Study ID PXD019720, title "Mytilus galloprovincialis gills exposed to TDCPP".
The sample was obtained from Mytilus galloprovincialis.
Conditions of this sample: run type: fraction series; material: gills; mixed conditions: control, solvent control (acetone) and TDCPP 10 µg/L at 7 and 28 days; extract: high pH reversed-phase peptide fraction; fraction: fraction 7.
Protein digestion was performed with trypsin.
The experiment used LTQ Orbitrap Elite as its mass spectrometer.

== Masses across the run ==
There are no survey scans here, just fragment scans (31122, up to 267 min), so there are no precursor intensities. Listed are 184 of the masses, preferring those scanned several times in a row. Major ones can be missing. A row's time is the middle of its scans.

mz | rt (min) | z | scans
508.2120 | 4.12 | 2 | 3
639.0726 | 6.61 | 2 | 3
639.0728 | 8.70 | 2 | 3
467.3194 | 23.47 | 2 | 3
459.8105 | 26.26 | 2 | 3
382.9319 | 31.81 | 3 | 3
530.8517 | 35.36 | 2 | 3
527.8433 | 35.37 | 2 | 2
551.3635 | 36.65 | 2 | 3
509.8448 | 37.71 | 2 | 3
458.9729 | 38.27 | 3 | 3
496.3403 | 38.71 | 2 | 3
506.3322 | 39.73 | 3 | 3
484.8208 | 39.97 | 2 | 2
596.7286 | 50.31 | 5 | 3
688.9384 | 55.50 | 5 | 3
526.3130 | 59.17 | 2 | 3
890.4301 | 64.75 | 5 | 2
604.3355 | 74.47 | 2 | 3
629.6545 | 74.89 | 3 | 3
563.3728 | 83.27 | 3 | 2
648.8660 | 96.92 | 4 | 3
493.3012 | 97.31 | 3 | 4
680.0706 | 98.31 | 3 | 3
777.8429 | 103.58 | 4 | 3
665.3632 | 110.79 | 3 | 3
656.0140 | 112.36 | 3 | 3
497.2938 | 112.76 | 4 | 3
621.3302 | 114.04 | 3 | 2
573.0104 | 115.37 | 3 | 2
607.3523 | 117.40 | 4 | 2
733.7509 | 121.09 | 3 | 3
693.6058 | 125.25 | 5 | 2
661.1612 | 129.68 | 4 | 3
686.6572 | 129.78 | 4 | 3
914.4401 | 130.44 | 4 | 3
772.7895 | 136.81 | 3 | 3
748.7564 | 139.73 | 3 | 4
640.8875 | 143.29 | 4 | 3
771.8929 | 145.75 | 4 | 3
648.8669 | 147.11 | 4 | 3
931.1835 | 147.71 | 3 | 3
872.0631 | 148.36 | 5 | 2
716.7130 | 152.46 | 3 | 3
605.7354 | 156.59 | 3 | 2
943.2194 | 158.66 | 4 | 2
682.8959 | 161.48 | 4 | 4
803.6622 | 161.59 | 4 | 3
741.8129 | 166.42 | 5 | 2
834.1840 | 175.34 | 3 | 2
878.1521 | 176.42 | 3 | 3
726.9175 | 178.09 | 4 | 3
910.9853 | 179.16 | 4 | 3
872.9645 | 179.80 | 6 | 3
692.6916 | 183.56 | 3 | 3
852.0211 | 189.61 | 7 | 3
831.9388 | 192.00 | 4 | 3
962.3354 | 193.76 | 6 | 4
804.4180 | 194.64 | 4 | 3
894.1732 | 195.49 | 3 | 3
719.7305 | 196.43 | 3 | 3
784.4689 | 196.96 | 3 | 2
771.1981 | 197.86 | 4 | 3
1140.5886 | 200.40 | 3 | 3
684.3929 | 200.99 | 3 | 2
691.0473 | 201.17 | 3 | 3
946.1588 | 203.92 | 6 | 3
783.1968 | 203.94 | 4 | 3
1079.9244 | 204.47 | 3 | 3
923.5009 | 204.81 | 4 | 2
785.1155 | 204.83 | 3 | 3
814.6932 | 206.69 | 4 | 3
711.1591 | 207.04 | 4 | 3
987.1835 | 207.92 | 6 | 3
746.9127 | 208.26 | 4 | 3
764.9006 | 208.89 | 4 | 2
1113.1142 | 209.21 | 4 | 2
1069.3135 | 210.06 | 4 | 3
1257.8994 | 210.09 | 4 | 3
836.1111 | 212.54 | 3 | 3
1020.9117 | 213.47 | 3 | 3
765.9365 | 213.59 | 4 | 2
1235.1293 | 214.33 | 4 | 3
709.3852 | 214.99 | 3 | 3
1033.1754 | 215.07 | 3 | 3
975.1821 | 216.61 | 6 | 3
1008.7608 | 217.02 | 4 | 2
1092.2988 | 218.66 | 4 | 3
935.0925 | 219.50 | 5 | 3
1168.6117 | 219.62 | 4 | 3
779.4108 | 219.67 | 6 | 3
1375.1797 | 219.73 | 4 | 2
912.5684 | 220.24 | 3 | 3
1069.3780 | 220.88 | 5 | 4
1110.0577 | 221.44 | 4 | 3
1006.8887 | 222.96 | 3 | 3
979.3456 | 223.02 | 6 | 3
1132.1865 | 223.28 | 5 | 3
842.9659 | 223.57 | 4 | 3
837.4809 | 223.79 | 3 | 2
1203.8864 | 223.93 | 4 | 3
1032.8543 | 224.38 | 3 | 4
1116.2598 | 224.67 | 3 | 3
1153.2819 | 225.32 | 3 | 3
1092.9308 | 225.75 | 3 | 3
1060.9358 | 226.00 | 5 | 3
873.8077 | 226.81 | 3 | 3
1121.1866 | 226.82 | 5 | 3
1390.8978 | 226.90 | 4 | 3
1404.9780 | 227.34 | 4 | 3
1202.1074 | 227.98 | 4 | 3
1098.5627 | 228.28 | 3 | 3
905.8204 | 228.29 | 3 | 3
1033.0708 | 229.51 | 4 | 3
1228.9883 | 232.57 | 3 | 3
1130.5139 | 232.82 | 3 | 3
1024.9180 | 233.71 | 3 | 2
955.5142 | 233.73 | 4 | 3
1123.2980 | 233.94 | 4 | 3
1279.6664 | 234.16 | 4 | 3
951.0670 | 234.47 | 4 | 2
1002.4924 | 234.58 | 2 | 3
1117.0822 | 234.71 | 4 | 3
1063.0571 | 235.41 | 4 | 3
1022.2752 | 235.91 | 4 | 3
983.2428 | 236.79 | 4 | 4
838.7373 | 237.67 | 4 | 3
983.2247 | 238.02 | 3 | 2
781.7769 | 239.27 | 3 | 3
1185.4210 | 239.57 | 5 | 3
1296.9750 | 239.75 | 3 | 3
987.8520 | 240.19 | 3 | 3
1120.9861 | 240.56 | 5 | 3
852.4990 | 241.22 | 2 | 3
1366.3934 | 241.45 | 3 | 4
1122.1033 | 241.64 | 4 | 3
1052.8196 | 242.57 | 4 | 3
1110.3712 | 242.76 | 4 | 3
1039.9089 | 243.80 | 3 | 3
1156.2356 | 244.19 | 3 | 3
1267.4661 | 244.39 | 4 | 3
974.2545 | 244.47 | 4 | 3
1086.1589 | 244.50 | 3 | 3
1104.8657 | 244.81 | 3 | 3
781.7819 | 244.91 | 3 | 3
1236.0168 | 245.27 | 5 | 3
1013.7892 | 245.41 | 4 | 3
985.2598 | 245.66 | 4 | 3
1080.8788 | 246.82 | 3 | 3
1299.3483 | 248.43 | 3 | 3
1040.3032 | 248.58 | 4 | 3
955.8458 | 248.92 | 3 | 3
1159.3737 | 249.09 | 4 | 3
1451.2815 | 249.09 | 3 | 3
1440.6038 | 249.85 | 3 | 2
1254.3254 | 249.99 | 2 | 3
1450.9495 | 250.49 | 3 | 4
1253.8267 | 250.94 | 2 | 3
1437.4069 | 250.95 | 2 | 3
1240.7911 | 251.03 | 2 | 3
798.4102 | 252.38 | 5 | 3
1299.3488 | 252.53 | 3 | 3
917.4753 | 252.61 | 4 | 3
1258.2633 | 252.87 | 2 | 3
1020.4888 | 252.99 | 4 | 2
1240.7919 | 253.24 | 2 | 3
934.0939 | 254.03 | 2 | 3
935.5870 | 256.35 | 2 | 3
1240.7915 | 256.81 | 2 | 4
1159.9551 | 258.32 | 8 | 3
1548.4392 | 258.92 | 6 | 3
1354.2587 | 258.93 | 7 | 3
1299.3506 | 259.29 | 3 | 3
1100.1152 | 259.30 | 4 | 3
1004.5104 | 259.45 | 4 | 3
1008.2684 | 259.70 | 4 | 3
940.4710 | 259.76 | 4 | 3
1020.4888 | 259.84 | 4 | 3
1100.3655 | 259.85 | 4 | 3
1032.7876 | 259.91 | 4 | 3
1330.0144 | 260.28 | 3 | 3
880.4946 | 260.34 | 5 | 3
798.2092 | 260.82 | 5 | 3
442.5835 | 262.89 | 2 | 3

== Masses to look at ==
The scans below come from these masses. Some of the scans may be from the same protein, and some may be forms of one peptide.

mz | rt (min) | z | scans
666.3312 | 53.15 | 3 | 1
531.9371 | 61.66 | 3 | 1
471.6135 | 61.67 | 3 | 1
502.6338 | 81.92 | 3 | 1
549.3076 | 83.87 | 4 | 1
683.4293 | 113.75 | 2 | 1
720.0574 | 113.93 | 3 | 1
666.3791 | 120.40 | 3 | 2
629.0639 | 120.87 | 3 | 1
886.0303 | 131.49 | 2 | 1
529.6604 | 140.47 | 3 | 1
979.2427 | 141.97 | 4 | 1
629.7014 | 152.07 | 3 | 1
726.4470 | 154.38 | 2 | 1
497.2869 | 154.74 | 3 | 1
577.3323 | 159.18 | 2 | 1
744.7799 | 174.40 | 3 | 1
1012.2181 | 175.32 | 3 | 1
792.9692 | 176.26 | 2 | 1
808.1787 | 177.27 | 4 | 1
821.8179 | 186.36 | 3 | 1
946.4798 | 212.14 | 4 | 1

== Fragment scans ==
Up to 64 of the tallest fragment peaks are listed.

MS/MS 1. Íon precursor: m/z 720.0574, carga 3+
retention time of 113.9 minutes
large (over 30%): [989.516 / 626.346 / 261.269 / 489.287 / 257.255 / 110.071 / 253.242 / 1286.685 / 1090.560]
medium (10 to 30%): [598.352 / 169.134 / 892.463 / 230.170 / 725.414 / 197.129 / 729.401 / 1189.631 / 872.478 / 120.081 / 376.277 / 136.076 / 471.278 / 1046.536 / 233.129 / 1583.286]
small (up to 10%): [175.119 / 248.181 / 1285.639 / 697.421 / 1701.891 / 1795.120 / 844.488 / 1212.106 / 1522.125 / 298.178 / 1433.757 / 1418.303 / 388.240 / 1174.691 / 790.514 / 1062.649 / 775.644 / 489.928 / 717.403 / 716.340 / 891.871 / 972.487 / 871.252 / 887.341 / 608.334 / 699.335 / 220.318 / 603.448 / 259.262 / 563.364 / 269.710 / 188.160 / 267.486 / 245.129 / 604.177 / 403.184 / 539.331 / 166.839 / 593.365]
Putative peptide: (+229.16)-GTTHVFPVTPYGGNINVR
Conf.: 99%
Peak identities:
| m/z | ion |
|---|---|
| 989.516 | y9+ |
| 626.346 | b4+ |
| 489.287 | b3+ |
| 110.071 | immonium H |
| 1286.685 | y12+ |
| 1090.560 | y10+ |
| 598.352 | a4+ |
| 169.134 | internal PV-CO |
| 892.463 | y8+ |
| 230.170 | cleaved tag |
| 725.414 | b5+ |
| 197.129 | internal PV |
| 729.401 | y7+ |
| 1189.631 | y11+ |
| 872.478 | b6+ |
| 120.081 | immonium F |
| 136.076 | immonium Y |
| 471.278 | b3-H2O+ |
| 175.119 | y1+ |
| 697.421 | a5+ |
| 844.488 | a6+ |
| 298.178 | internal PVT |
| 1433.757 | y13+ |
| 388.240 | b2+ |
| 972.487 | y9-NH3+ |
| 608.334 | b4-H2O+ |
| 245.129 | internal FP |

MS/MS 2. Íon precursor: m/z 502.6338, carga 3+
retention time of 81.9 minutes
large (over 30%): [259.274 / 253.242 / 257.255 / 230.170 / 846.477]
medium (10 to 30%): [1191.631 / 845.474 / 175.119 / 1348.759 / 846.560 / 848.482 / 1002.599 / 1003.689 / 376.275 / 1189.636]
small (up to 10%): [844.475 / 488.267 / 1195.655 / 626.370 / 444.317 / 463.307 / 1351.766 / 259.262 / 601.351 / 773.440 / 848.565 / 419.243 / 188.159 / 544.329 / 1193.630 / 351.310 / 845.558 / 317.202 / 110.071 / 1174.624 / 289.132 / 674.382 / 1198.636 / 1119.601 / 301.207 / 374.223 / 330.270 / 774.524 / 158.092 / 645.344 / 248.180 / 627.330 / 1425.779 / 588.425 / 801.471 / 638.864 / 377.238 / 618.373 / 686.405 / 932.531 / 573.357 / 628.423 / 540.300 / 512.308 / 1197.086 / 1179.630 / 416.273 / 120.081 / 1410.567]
Putative peptide: (+229.16)-GSNIK(+229.16)EIMR
Conf.: 90%
Peak identities:
| m/z | ion |
|---|---|
| 230.170 | cleaved tag |
| 175.119 | y1+ |
| 488.267 | b3+ |
| 601.351 | b4+ |
| 419.243 | y3+ |
| 544.329 | b6++ |
| 289.132 | y2-NH3+ |
| 374.223 | b2+ |
| 158.092 | y1-NH3+ |
| 573.357 | a4+ |

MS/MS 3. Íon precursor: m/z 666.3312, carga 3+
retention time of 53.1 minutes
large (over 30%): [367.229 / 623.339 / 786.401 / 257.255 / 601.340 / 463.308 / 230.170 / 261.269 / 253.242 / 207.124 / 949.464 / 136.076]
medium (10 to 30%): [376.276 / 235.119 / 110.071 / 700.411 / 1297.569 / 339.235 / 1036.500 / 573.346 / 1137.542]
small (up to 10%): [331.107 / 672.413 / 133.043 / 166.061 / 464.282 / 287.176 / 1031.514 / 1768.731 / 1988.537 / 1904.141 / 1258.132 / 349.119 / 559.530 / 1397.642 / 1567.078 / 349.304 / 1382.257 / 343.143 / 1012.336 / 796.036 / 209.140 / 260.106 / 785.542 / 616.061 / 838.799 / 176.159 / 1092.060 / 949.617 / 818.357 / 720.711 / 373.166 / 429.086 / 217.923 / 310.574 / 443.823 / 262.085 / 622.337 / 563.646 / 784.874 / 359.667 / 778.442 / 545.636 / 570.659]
Putative peptide: (+229.16)-HPHVC(+57.02)TSYYC(+57.02)SK(+229.16)
Conf.: 99%
Peak identities:
| m/z | ion |
|---|---|
| 367.229 | b1+ |
| 623.339 | y3+ |
| 786.401 | y4+ |
| 601.340 | b3+ |
| 463.308 | y2+ |
| 230.170 | cleaved tag |
| 207.124 | internal PH-CO |
| 949.464 | y5+ |
| 136.076 | immonium Y |
| 376.276 | y1+ |
| 235.119 | internal PH |
| 110.071 | immonium H |
| 700.411 | b4+ |
| 1297.569 | y8+ |
| 339.235 | a1+ |
| 1036.500 | y6+ |
| 573.346 | a3+ |
| 1137.542 | y7+ |
| 331.107 | internal C(+57.02)TS-H2O |
| 672.413 | a4+ |
| 133.043 | immonium C(cam) |
| 464.282 | b2+ |
| 349.119 | internal C(+57.02)TS |
| 260.106 | internal VC(+57.02) |
| 262.085 | internal C(+57.02)T |

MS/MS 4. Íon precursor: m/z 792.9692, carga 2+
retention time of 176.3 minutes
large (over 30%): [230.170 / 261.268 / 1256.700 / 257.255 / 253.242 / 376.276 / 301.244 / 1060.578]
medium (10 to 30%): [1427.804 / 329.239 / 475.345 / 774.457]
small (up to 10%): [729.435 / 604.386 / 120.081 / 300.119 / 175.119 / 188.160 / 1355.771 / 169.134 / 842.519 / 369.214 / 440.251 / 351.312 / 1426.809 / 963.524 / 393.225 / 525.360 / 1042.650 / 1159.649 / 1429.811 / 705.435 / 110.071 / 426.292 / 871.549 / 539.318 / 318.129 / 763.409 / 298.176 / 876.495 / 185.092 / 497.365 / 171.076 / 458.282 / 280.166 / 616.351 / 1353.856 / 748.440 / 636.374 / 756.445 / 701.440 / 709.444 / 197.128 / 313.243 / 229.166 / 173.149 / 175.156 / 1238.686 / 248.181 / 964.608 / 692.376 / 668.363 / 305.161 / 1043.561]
Putative peptide: (+229.16)-VPVPSLAAVEAFR
Conf.: 99%
Peak identities:
| m/z | ion |
|---|---|
| 230.170 | cleaved tag |
| 1256.700 | y12+ |
| 301.244 | a1+ |
| 1060.578 | y10+ |
| 329.239 | b1+ |
| 120.081 | immonium F |
| 175.119 | y1+ |
| 369.214 | internal PSLA |
| 440.251 | internal PSLAA |
| 963.524 | y9+ |
| 393.225 | y3+ |
| 525.360 | b3+ |
| 1159.649 | y11+ |
| 426.292 | b2+ |
| 539.318 | internal PSLAAV |
| 763.409 | y7+ |
| 298.176 | internal PSL |
| 876.495 | y8+ |
| 497.365 | a3+ |
| 280.166 | internal PSL-H2O |
| 709.444 | b5+ |
| 1238.686 | y12-H2O+ |
| 964.608 | b8+ |
| 692.376 | y6+ |
| 305.161 | y2-NH3+ |
| 1043.561 | y10-NH3+ |

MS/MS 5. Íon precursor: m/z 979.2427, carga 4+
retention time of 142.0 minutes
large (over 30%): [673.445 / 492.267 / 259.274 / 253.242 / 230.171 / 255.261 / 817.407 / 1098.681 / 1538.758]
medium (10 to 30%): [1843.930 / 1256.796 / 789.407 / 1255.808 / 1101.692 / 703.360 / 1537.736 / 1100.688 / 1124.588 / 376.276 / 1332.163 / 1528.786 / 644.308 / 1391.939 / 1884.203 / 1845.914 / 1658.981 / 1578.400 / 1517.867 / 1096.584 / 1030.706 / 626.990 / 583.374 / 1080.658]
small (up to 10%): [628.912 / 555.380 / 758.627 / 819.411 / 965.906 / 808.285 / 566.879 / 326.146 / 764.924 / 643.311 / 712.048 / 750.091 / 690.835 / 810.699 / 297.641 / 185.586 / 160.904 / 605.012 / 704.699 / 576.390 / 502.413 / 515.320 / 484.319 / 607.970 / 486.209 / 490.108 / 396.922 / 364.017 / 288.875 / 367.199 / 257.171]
Putative peptide: none found

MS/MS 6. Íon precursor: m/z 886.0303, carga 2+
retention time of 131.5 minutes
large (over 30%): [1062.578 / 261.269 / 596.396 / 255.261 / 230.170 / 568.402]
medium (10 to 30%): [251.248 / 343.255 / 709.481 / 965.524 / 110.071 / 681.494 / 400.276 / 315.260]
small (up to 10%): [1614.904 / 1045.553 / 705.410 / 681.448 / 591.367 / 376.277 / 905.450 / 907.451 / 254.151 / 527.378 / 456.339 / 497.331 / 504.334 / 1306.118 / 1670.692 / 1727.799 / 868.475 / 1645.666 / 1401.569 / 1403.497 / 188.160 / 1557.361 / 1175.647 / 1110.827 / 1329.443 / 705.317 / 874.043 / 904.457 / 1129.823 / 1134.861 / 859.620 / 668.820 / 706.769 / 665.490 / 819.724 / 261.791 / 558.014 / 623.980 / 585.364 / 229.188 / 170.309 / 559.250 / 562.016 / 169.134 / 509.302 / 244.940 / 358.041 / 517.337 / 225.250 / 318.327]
Putative peptide: (+229.16)-LGPVIPPYNSQK(+229.16)
Conf.: 99%
Peak identities:
| m/z | ion |
|---|---|
| 1062.578 | y7+ |
| 596.396 | b4+ |
| 230.170 | cleaved tag |
| 568.402 | a4+ |
| 343.255 | b1+ |
| 709.481 | b5+ |
| 965.524 | y6+ |
| 400.276 | b2+ |
| 315.260 | a1+ |
| 1045.553 | y7-NH3+ |
| 705.410 | y4+ |
| 591.367 | y3+ |
| 376.277 | y1+ |
| 254.151 | internal GPV |
| 497.331 | b3+ |
| 504.334 | y2+ |
| 868.475 | y5+ |
| 559.250 | internal PPYNS |

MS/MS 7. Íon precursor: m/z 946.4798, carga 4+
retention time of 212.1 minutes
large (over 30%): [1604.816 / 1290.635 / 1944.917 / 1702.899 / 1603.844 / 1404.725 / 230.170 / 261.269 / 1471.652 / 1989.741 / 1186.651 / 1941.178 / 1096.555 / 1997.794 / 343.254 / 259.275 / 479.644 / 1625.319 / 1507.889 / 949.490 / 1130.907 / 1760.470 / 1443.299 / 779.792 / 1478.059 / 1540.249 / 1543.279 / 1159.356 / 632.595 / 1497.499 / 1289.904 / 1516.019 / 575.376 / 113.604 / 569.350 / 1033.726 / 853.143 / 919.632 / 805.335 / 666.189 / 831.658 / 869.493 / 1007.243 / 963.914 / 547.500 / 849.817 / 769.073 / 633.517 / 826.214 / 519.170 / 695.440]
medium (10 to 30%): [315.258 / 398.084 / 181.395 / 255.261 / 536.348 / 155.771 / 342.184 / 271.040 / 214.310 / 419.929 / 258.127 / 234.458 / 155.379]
Putative peptide: (+229.16)-LPEVNSQQNPQDDSEVAVSIIGHFYAMQPAIR
Conf.: 90%
Peak identities:
| m/z | ion |
|---|---|
| 1290.635 | y11+ |
| 1702.899 | y15+ |
| 1603.844 | y14+ |
| 230.170 | cleaved tag |
| 1096.555 | y9+ |
| 343.254 | b1+ |
| 949.490 | y8+ |
| 569.350 | b3+ |
| 869.493 | b6+ |
| 315.258 | a1+ |

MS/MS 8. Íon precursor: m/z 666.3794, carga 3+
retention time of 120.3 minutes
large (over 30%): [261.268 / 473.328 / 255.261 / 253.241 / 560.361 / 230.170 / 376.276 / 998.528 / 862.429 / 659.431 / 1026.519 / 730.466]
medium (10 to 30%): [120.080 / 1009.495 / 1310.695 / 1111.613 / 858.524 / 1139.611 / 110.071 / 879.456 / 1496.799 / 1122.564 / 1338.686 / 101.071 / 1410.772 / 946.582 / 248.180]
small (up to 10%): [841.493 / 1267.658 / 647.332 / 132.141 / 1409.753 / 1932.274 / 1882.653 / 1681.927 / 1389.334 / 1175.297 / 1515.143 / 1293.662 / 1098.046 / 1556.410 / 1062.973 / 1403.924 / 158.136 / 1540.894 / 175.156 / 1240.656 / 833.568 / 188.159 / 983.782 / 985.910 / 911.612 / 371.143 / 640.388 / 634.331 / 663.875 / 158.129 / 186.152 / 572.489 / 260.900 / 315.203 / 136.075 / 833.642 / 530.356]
Putative peptide: (+229.16)-YRDTNFLQAVSPK(+229.16)
Conf.: 99%
Peak identities:
| m/z | ion |
|---|---|
| 473.328 | y2+ |
| 560.361 | y3+ |
| 230.170 | cleaved tag |
| 376.276 | y1+ |
| 998.528 | a6+ |
| 862.429 | b5-NH3+ |
| 659.431 | y4+ |
| 1026.519 | b6+ |
| 730.466 | y5+ |
| 120.080 | immonium F |
| 1009.495 | b6-NH3+ |
| 1111.613 | a7+ |
| 858.524 | y6+ |
| 1139.611 | b7+ |
| 879.456 | b5+ |
| 1122.564 | b7-NH3+ |
| 1338.686 | b9+ |
| 101.071 | immonium Q |
| 841.493 | y6-NH3+ |
| 1267.658 | b8+ |
| 647.332 | b3-NH3+ |
| 634.331 | b8++ |
| 136.075 | immonium Y |

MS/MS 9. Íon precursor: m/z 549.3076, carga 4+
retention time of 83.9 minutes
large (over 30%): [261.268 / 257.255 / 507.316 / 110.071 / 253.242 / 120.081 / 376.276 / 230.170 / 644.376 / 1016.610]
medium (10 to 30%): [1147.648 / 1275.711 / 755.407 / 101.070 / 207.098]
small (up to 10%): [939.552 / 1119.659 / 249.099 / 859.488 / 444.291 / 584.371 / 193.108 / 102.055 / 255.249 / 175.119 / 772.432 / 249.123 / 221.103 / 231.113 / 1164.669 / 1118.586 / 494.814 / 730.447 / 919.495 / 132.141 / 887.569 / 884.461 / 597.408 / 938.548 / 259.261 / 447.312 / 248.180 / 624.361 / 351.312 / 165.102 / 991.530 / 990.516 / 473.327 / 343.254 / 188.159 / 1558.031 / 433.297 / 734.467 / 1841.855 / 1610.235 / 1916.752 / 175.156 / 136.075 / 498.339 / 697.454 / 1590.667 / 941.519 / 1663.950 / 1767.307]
Putative peptide: no peptide assigned

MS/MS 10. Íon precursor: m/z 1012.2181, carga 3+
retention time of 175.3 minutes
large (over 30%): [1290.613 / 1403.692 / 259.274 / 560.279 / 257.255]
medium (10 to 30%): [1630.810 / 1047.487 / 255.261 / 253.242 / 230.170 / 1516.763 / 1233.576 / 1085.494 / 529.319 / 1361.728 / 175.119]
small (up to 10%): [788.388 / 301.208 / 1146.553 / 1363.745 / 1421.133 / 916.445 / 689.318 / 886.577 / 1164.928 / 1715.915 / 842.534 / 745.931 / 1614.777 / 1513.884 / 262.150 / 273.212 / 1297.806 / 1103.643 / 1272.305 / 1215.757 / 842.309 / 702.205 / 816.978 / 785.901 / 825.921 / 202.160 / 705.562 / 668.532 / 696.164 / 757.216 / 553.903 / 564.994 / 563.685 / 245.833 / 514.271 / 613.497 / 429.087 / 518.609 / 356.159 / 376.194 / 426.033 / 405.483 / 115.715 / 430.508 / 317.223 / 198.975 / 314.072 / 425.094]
Putative peptide: (+229.16)-AIDK(+229.16)LNQYNLLGSVMQVEPSNSR
Conf.: 99%
Peak identities:
| m/z | ion |
|---|---|
| 1290.613 | y12+ |
| 1403.692 | y13+ |
| 560.279 | y5+ |
| 1630.810 | y15+ |
| 1047.487 | y9+ |
| 230.170 | cleaved tag |
| 1516.763 | y14+ |
| 1233.576 | y11+ |
| 529.319 | b3+ |
| 175.119 | y1+ |
| 788.388 | y7+ |
| 301.208 | b1+ |
| 1146.553 | y10+ |
| 916.445 | y8+ |
| 689.318 | y6+ |
| 886.577 | b4+ |
| 262.150 | y2+ |
| 273.212 | a1+ |
| 376.194 | y3+ |

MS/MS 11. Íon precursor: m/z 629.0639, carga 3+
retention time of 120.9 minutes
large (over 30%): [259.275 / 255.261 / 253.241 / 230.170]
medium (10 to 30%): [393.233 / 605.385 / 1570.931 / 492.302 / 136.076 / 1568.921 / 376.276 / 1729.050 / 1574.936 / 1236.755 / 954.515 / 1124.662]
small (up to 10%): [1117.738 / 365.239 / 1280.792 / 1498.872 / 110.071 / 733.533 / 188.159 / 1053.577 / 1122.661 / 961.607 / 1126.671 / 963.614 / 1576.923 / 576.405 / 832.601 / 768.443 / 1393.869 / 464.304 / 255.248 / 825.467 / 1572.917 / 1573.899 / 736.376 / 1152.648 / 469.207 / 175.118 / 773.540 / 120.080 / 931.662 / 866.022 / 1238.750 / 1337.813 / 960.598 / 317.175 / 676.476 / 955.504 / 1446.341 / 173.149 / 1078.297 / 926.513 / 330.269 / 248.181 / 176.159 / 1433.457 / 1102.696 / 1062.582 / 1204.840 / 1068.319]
Putative peptide: (+229.16)-YVLYGEVVK(+229.16)K(+229.16)
Conf.: 99%
Peak identities:
| m/z | ion |
|---|---|
| 230.170 | cleaved tag |
| 393.233 | b1+ |
| 605.385 | b3+ |
| 492.302 | b2+ |
| 136.076 | immonium Y |
| 376.276 | y1+ |
| 954.515 | b6+ |
| 1117.738 | y6+ |
| 365.239 | a1+ |
| 1280.792 | y7+ |
| 733.533 | y2+ |
| 1053.577 | b7+ |
| 832.601 | y3+ |
| 768.443 | b4+ |
| 1393.869 | y8+ |
| 464.304 | a2+ |
| 825.467 | b5+ |
| 1152.648 | b8+ |
| 931.662 | y4+ |
| 926.513 | a6+ |

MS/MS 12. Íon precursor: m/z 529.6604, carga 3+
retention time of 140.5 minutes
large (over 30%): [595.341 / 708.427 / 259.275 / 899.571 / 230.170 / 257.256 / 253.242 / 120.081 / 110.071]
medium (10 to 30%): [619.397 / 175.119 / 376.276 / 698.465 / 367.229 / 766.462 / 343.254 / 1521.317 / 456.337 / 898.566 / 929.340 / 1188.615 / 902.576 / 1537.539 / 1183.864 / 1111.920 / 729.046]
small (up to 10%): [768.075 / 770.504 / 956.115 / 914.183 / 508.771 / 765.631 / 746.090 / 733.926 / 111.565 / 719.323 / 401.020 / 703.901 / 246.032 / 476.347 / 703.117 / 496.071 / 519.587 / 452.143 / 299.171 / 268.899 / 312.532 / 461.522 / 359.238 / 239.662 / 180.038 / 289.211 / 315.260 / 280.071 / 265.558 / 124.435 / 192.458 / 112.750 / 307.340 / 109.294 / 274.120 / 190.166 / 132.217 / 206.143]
Putative peptide: (+229.16)-HLDLIFGSVK(+229.16)
Conf.: 99%
Peak identities:
| m/z | ion |
|---|---|
| 595.341 | b3+ |
| 708.427 | b4+ |
| 230.170 | cleaved tag |
| 120.081 | immonium F |
| 110.071 | immonium H |
| 619.397 | y4+ |
| 376.276 | y1+ |
| 367.229 | b1+ |
| 766.462 | y5+ |

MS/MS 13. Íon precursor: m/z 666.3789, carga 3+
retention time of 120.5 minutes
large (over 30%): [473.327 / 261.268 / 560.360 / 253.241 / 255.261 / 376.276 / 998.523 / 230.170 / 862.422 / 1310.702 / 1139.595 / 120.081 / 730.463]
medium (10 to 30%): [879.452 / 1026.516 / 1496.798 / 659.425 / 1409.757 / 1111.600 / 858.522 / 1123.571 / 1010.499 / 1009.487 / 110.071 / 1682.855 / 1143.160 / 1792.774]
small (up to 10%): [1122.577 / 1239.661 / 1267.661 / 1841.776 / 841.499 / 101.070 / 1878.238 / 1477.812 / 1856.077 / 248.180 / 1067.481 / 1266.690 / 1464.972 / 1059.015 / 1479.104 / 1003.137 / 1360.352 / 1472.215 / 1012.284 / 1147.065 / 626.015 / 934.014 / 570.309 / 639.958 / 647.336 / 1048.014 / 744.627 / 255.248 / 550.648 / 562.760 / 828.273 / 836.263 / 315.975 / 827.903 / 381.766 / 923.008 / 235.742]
Same precursor as scan 8 and at about the same time. The peaks in common include that scan's b7+, b8+, y1+, y2+, y3+, y4+, y5+ and y6+.
Putative peptide: (+229.16)-YRDTNFLQAVSPK(+229.16)
Conf.: 99%
Peak identities:
| m/z | ion |
|---|---|
| 473.327 | y2+ |
| 560.360 | y3+ |
| 376.276 | y1+ |
| 998.523 | a6+ |
| 230.170 | cleaved tag |
| 862.422 | b5-NH3+ |
| 1139.595 | b7+ |
| 120.081 | immonium F |
| 730.463 | y5+ |
| 879.452 | b5+ |
| 1026.516 | b6+ |
| 659.425 | y4+ |
| 1111.600 | a7+ |
| 858.522 | y6+ |
| 1123.571 | b7-NH3+ iso1 |
| 1009.487 | b6-NH3+ |
| 1122.577 | b7-NH3+ |
| 1239.661 | a8+ |
| 1267.661 | b8+ |
| 841.499 | y6-NH3+ |
| 101.070 | immonium Q |
| 570.309 | b7++ |
| 647.336 | b3-NH3+ |

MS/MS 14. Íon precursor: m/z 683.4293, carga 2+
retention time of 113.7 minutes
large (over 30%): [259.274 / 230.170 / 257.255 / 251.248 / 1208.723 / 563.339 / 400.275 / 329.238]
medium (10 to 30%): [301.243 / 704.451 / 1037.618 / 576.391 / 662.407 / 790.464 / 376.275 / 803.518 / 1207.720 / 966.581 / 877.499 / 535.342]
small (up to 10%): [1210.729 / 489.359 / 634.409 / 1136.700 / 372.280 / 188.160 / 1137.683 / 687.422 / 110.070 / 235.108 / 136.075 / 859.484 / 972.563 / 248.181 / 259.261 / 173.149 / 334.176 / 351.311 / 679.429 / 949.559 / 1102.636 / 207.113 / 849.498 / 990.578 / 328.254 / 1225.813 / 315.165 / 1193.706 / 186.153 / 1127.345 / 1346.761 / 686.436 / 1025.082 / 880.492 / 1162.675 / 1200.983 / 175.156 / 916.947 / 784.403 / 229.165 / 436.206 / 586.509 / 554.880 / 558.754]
Putative peptide: (+229.16)-VAYVQSLK(+229.16)
Conf.: 99%
Peak identities:
| m/z | ion |
|---|---|
| 230.170 | cleaved tag |
| 563.339 | b3+ |
| 400.275 | b2+ |
| 329.238 | b1+ |
| 301.243 | a1+ |
| 704.451 | y4+ |
| 1037.618 | y7+ |
| 576.391 | y3+ |
| 662.407 | b4+ |
| 790.464 | b5+ |
| 376.275 | y1+ |
| 803.518 | y5+ |
| 966.581 | y6+ |
| 877.499 | b6+ |
| 535.342 | a3+ |
| 489.359 | y2+ |
| 634.409 | a4+ |
| 372.280 | a2+ |
| 687.422 | y4-NH3+ |
| 235.108 | internal AY |
| 136.075 | immonium Y |
| 859.484 | b6-H2O+ |
| 972.563 | b7-H2O+ |
| 334.176 | internal AYV |
| 949.559 | y6-NH3+ |
| 207.113 | internal AY-CO |
| 849.498 | a6+ |
| 990.578 | b7+ |
| 315.165 | internal VQS |
| 686.436 | y4-H2O+ |

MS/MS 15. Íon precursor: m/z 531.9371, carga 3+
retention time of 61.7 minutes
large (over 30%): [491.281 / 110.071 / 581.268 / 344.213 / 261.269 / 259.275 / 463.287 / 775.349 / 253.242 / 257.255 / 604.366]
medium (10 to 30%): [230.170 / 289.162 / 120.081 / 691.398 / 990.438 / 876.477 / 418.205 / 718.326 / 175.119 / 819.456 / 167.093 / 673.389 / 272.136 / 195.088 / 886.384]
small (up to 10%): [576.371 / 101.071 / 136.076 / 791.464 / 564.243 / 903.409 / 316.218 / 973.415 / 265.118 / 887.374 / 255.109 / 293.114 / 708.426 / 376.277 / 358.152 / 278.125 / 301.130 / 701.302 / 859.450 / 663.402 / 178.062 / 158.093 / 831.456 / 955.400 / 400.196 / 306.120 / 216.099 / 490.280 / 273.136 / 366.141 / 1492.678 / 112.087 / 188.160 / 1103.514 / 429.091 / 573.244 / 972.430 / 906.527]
Putative peptide: (+229.16)-NFISQGHYENR
Conf.: 99%
Peak identities:
| m/z | ion |
|---|---|
| 491.281 | b2+ |
| 110.071 | immonium H |
| 581.268 | y4+ |
| 344.213 | b1+ |
| 463.287 | a2+ |
| 775.349 | y6+ |
| 604.366 | b3+ |
| 230.170 | cleaved tag |
| 289.162 | y2+ |
| 120.081 | immonium F |
| 691.398 | b4+ |
| 990.438 | y8+ |
| 876.477 | b6+ |
| 418.205 | y3+ |
| 718.326 | y5+ |
| 175.119 | y1+ |
| 819.456 | b5+ |
| 167.093 | internal GH-CO |
| 673.389 | b4-H2O+ |
| 272.136 | y2-NH3+ |
| 195.088 | internal GH |
| 886.384 | y7-NH3+ |
| 576.371 | a3+ |
| 101.071 | immonium Q |
| 136.076 | immonium Y |
| 791.464 | a5+ |
| 564.243 | y4-NH3+ |
| 903.409 | y7+ |
| 316.218 | a1+ |
| 973.415 | y8-NH3+ |
| 265.118 | internal YE-CO |
| 293.114 | internal YE |
| 358.152 | internal GHY |
| 301.130 | internal HY |
| 701.302 | y5-NH3+ |
| 859.450 | b6-NH3+ |
| 663.402 | a4+ |
| 158.093 | y1-NH3+ |
| 400.196 | y3-H2O+ |
| 216.099 | internal SQ |
| 273.136 | internal HY-CO |
| 112.087 | immonium R-NH3 |
| 1103.514 | y9+ |
| 972.430 | y8-H2O+ |

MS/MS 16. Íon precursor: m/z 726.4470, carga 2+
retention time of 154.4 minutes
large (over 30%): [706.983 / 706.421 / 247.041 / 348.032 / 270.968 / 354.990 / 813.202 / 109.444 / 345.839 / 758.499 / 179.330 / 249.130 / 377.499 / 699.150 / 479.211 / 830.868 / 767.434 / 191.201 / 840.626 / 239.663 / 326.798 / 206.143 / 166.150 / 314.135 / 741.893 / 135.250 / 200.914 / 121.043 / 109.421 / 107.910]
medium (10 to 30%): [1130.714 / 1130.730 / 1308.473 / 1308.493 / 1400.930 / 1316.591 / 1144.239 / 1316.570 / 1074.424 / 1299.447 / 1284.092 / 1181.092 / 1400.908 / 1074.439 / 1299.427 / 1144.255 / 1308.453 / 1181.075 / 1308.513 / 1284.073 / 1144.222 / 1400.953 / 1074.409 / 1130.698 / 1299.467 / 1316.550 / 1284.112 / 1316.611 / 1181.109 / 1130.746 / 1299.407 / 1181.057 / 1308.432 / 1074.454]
Putative peptide: unidentified

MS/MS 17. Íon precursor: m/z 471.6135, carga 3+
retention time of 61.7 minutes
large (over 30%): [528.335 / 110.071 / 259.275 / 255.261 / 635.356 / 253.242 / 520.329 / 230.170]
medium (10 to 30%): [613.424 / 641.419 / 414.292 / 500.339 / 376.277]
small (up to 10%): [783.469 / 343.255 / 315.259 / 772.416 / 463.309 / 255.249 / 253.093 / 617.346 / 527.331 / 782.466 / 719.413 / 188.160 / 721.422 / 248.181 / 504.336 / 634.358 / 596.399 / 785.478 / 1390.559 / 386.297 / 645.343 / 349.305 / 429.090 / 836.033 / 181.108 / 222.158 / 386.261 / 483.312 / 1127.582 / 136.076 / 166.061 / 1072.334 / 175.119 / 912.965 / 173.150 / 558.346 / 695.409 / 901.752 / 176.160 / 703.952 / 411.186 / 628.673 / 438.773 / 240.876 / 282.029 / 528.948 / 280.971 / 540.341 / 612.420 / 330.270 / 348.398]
Putative peptide: (+229.16)-LANIHDGSK(+229.16)
Conf.: 99%
Peak identities:
| m/z | ion |
|---|---|
| 528.335 | b3+ |
| 110.071 | immonium H |
| 635.356 | y4+ |
| 520.329 | y3+ |
| 230.170 | cleaved tag |
| 613.424 | a4+ |
| 641.419 | b4+ |
| 414.292 | b2+ |
| 500.339 | a3+ |
| 376.277 | y1+ |
| 343.255 | b1+ |
| 315.259 | a1+ |
| 772.416 | y5+ |
| 463.309 | y2+ |
| 253.093 | internal HD |
| 617.346 | y4-H2O+ |
| 386.297 | a2+ |

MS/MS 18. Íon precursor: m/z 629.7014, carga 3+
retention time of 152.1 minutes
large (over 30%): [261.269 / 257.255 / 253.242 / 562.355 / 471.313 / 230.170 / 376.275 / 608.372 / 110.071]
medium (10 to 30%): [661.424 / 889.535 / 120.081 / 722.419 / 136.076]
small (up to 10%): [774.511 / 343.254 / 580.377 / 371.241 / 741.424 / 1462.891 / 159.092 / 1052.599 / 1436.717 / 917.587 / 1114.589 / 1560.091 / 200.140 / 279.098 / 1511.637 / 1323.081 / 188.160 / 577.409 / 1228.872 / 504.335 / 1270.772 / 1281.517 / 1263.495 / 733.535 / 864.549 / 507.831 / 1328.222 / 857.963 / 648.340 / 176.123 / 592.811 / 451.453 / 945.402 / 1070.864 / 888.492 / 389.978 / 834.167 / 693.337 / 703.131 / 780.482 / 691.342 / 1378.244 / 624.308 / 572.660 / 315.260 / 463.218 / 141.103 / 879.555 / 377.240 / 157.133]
Putative peptide: (+229.16)-IQHNLYDLVWK(+229.16)
Conf.: 99%
Peak identities:
| m/z | ion |
|---|---|
| 562.355 | y2+ |
| 471.313 | b2+ |
| 230.170 | cleaved tag |
| 376.275 | y1+ |
| 608.372 | b3+ |
| 110.071 | immonium H |
| 661.424 | y3+ |
| 889.535 | y5+ |
| 722.419 | b4+ |
| 136.076 | immonium Y |
| 774.511 | y4+ |
| 343.254 | b1+ |
| 580.377 | a3+ |
| 159.092 | immonium W |
| 1052.599 | y6+ |
| 279.098 | internal YD |
| 315.260 | a1+ |

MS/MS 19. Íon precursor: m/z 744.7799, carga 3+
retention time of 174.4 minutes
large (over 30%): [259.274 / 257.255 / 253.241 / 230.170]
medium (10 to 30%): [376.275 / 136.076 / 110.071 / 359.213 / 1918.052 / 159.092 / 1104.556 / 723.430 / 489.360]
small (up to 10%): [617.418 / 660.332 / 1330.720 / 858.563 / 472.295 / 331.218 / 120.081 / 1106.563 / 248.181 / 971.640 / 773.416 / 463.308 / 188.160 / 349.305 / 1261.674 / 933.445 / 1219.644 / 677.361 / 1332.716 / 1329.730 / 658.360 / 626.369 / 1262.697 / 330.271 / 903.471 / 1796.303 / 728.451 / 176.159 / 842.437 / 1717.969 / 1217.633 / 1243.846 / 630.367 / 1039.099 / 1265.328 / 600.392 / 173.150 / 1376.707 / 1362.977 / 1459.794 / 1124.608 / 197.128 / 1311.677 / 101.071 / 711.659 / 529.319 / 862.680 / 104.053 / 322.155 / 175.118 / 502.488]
Putative peptide: (+229.16)-EIGEMK(+229.16)DLIQQLK(+229.16)
Conf.: 99%
Peak identities:
| m/z | ion |
|---|---|
| 230.170 | cleaved tag |
| 376.275 | y1+ |
| 359.213 | b1+ |
| 489.360 | y2+ |
| 617.418 | y3+ |
| 858.563 | y5+ |
| 472.295 | b2+ |
| 331.218 | a1+ |
| 971.640 | y6+ |
| 1261.674 | b7+ |
| 658.360 | b4+ |
| 728.451 | y4-NH3+ |
| 630.367 | a4+ |
| 600.392 | y3-NH3+ |
| 101.071 | immonium Q |
| 529.319 | b3+ |
| 104.053 | immonium M |

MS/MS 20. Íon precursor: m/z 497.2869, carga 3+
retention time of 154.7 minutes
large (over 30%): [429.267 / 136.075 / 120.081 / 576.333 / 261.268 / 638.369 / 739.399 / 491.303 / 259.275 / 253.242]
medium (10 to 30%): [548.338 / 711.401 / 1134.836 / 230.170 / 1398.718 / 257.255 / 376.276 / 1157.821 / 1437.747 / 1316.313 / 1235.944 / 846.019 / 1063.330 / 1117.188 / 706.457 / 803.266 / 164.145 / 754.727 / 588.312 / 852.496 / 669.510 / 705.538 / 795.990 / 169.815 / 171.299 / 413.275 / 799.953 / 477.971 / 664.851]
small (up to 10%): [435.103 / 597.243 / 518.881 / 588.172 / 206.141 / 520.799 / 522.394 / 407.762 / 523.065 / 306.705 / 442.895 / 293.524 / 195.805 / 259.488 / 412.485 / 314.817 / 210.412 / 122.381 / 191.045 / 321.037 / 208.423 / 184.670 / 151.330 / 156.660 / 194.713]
Putative peptide: (+229.16)-AQFYIFDK(+229.16)
Conf.: 99%
Peak identities:
| m/z | ion |
|---|---|
| 429.267 | b2+ |
| 136.075 | immonium Y |
| 120.081 | immonium F |
| 576.333 | b3+ |
| 638.369 | y3+ |
| 739.399 | b4+ |
| 491.303 | y2+ |
| 548.338 | a3+ |
| 711.401 | a4+ |
| 230.170 | cleaved tag |
| 376.276 | y1+ |

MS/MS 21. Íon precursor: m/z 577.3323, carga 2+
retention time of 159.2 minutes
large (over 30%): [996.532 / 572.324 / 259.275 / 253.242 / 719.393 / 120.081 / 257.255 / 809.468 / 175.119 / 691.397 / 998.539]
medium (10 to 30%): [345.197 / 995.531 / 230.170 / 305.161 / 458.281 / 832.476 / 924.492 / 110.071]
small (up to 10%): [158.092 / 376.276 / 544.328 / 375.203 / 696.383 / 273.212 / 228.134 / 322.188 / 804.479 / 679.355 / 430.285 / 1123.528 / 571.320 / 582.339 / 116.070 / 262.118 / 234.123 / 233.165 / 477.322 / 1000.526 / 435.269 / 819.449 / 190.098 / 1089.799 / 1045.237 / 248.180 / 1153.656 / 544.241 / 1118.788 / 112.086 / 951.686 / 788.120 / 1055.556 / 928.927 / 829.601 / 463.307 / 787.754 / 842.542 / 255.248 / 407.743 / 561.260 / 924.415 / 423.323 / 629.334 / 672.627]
Putative peptide: (+229.16)-DLNFIFR
Conf.: 99%
Peak identities:
| m/z | ion |
|---|---|
| 572.324 | b3+ |
| 719.393 | b4+ |
| 120.081 | immonium F |
| 809.468 | y6+ |
| 175.119 | y1+ |
| 691.397 | a4+ |
| 345.197 | b1+ |
| 230.170 | cleaved tag |
| 305.161 | y2-NH3+ |
| 458.281 | b2+ |
| 832.476 | b5+ |
| 158.092 | y1-NH3+ |
| 544.328 | a3+ |
| 375.203 | internal LNF |
| 696.383 | y5+ |
| 228.134 | internal LN |
| 322.188 | y2+ |
| 804.479 | a5+ |
| 679.355 | y5-NH3+ |
| 430.285 | a2+ |
| 582.339 | y4+ |
| 262.118 | internal NF |
| 234.123 | internal NF-CO |
| 435.269 | y3+ |
| 1153.656 | prec+ |
| 112.086 | immonium R-NH3 |

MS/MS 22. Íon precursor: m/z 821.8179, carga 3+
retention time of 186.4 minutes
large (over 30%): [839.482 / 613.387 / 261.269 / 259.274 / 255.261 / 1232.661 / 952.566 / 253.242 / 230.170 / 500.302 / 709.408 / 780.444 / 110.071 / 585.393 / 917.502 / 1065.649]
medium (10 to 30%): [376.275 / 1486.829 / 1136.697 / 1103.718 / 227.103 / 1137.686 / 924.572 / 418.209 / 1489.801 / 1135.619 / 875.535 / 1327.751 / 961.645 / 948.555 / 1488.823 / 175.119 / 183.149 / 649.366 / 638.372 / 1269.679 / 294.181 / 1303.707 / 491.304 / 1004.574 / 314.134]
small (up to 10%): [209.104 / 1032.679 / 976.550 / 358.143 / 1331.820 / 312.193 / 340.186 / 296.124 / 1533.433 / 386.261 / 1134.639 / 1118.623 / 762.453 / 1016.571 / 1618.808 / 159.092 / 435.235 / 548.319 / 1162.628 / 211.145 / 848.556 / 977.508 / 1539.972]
Putative peptide: (+229.16)-GVNIPEIIAPITVHAAFDK(+229.16)
Conf.: 99%
Peak identities:
| m/z | ion |
|---|---|
| 839.482 | b6+ |
| 613.387 | b4+ |
| 952.566 | b7+ |
| 230.170 | cleaved tag |
| 500.302 | b3+ |
| 709.408 | y4+ |
| 780.444 | y5+ |
| 110.071 | immonium H |
| 585.393 | a4+ |
| 917.502 | y6+ |
| 1065.649 | b8+ |
| 376.275 | y1+ |
| 227.103 | internal PE |
| 924.572 | a7+ |
| 1327.751 | y10+ |
| 183.149 | internal IP-CO |
| 638.372 | y3+ |
| 294.181 | internal PIT-H2O |
| 491.304 | y2+ |
| 209.104 | internal HA |
| 312.193 | internal PIT |
| 340.186 | internal IPE |
| 386.261 | b2+ |
| 1016.571 | y7+ |
| 548.319 | internal PITVH |
| 211.145 | internal IP |

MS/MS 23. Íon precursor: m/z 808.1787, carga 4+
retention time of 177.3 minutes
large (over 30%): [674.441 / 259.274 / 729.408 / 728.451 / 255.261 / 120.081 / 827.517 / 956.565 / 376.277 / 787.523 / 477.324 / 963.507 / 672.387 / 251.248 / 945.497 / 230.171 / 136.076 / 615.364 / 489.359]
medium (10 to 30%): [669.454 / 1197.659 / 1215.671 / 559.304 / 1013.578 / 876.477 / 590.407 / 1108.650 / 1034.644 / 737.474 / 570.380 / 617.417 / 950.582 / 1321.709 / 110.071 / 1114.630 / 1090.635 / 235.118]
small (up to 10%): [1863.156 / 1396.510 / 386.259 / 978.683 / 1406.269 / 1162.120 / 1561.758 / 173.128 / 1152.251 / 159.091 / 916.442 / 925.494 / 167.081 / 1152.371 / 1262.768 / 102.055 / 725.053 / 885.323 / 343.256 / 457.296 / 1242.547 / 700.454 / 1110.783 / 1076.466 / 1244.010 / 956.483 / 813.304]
Putative peptide: (+229.16)-GNTGLGFSIAGGADNPHIGDDPSIFITK(+229.16)
Conf.: 90%
Peak identities:
| m/z | ion |
|---|---|
| 729.408 | b6+ |
| 120.081 | immonium F |
| 376.277 | y1+ |
| 477.324 | y2+ |
| 963.507 | b8+ |
| 672.387 | b5+ |
| 945.497 | b8-H2O+ |
| 230.171 | cleaved tag |
| 559.304 | b4+ |
| 876.477 | b7+ |
| 590.407 | y3+ |
| 1034.644 | y7+ |
| 737.474 | y4+ |
| 1321.709 | y10+ |
| 110.071 | immonium H |

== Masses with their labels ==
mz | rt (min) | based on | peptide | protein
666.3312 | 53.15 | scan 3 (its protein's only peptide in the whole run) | (+229.16)-HPHVC(+57.02)TSYYC(+57.02)SK(+229.16) | Myticin-B (P82102) (rests on one peptide)
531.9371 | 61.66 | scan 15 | (+229.16)-NFISQGHYENR | Vacuolar proton pump subunit B (A0A8B6E240)
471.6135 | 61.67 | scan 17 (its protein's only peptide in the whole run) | (+229.16)-LANIHDGSK(+229.16) | Uncharacterized protein (A0A8B6FXV2) (rests on one peptide)
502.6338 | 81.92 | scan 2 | (+229.16)-GSNIK(+229.16)EIMR | Insulin-like growth factor 2 mRNA-binding protein 1 (A0A8B6DGX5)
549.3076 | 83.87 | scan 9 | not assigned | -
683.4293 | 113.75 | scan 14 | (+229.16)-VAYVQSLK(+229.16) | Band 7 domain-containing protein (A0A8B6C4D5)
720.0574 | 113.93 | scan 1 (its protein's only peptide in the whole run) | (+229.16)-GTTHVFPVTPYGGNINVR | BCAS3 WD40 domain-containing protein (A0A8B6DNG8) (rests on one peptide)
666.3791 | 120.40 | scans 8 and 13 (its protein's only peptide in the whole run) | (+229.16)-YRDTNFLQAVSPK(+229.16) | Uncharacterized protein (A0A8B6E9B8) (rests on one peptide)
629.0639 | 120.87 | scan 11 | (+229.16)-YVLYGEVVK(+229.16)K(+229.16) | Uncharacterized protein (A0A8B6EA18)
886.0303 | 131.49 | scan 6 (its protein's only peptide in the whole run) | (+229.16)-LGPVIPPYNSQK(+229.16) | Uncharacterized protein (A0A8B6HSY5) (rests on one peptide)
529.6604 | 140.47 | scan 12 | (+229.16)-HLDLIFGSVK(+229.16) | Maestro heat-like repeat-containing protein family member 1 (A0A8B6GHN6)
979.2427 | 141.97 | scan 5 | not assigned | -
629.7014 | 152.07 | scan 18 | (+229.16)-IQHNLYDLVWK(+229.16) | Uncharacterized protein (A0A8B6FP06)
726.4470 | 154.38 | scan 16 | not assigned | -
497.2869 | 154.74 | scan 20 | (+229.16)-AQFYIFDK(+229.16) | Insulin-like growth factor 2 mRNA-binding protein 1 (A0A8B6DGX5)
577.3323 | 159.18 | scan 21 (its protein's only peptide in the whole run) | (+229.16)-DLNFIFR | UDP-glucuronosyltransferase (A0A8B6BL29) (rests on one peptide)
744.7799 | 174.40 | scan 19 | (+229.16)-EIGEMK(+229.16)DLIQQLK(+229.16) | General vesicular transport factor p115 (A0A8B6BYG9)
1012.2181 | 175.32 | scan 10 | (+229.16)-AIDK(+229.16)LNQYNLLGSVMQVEPSNSR | Insulin-like growth factor 2 mRNA-binding protein 1 (A0A8B6DGX5)
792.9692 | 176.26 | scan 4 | (+229.16)-VPVPSLAAVEAFR | Maestro heat-like repeat-containing protein family member 1 (A0A8B6GHN6)
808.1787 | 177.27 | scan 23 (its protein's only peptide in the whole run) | (+229.16)-GNTGLGFSIAGGADNPHIGDDPSIFITK(+229.16) | Disks large protein 1 (A0A8B6ENN7) (rests on one peptide)
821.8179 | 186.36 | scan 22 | (+229.16)-GVNIPEIIAPITVHAAFDK(+229.16) | Sphingosine-1-phosphate lyase 1 (A0A8B6EIK1)
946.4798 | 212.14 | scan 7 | (+229.16)-LPEVNSQQNPQDDSEVAVSIIGHFYAMQPAIR | Insulin-like growth factor 2 mRNA-binding protein 1 (A0A8B6DGX5)

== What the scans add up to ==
- Scans 2, 7, 10 and 20: 4 peptides of Insulin-like growth factor 2 mRNA-binding protein 1 (MGAL_10B074132, A0A8B6DGX5). These scans cover residues 73-95, 440-448, 494-501 and 551-582 of its 622 residues.
- Scans 4 and 12: 2 peptides of Maestro heat-like repeat-containing protein family member 1 (MGAL_10B034586, A0A8B6GHN6). These scans cover residues 285-294 and 887-899 of its 1270 residues.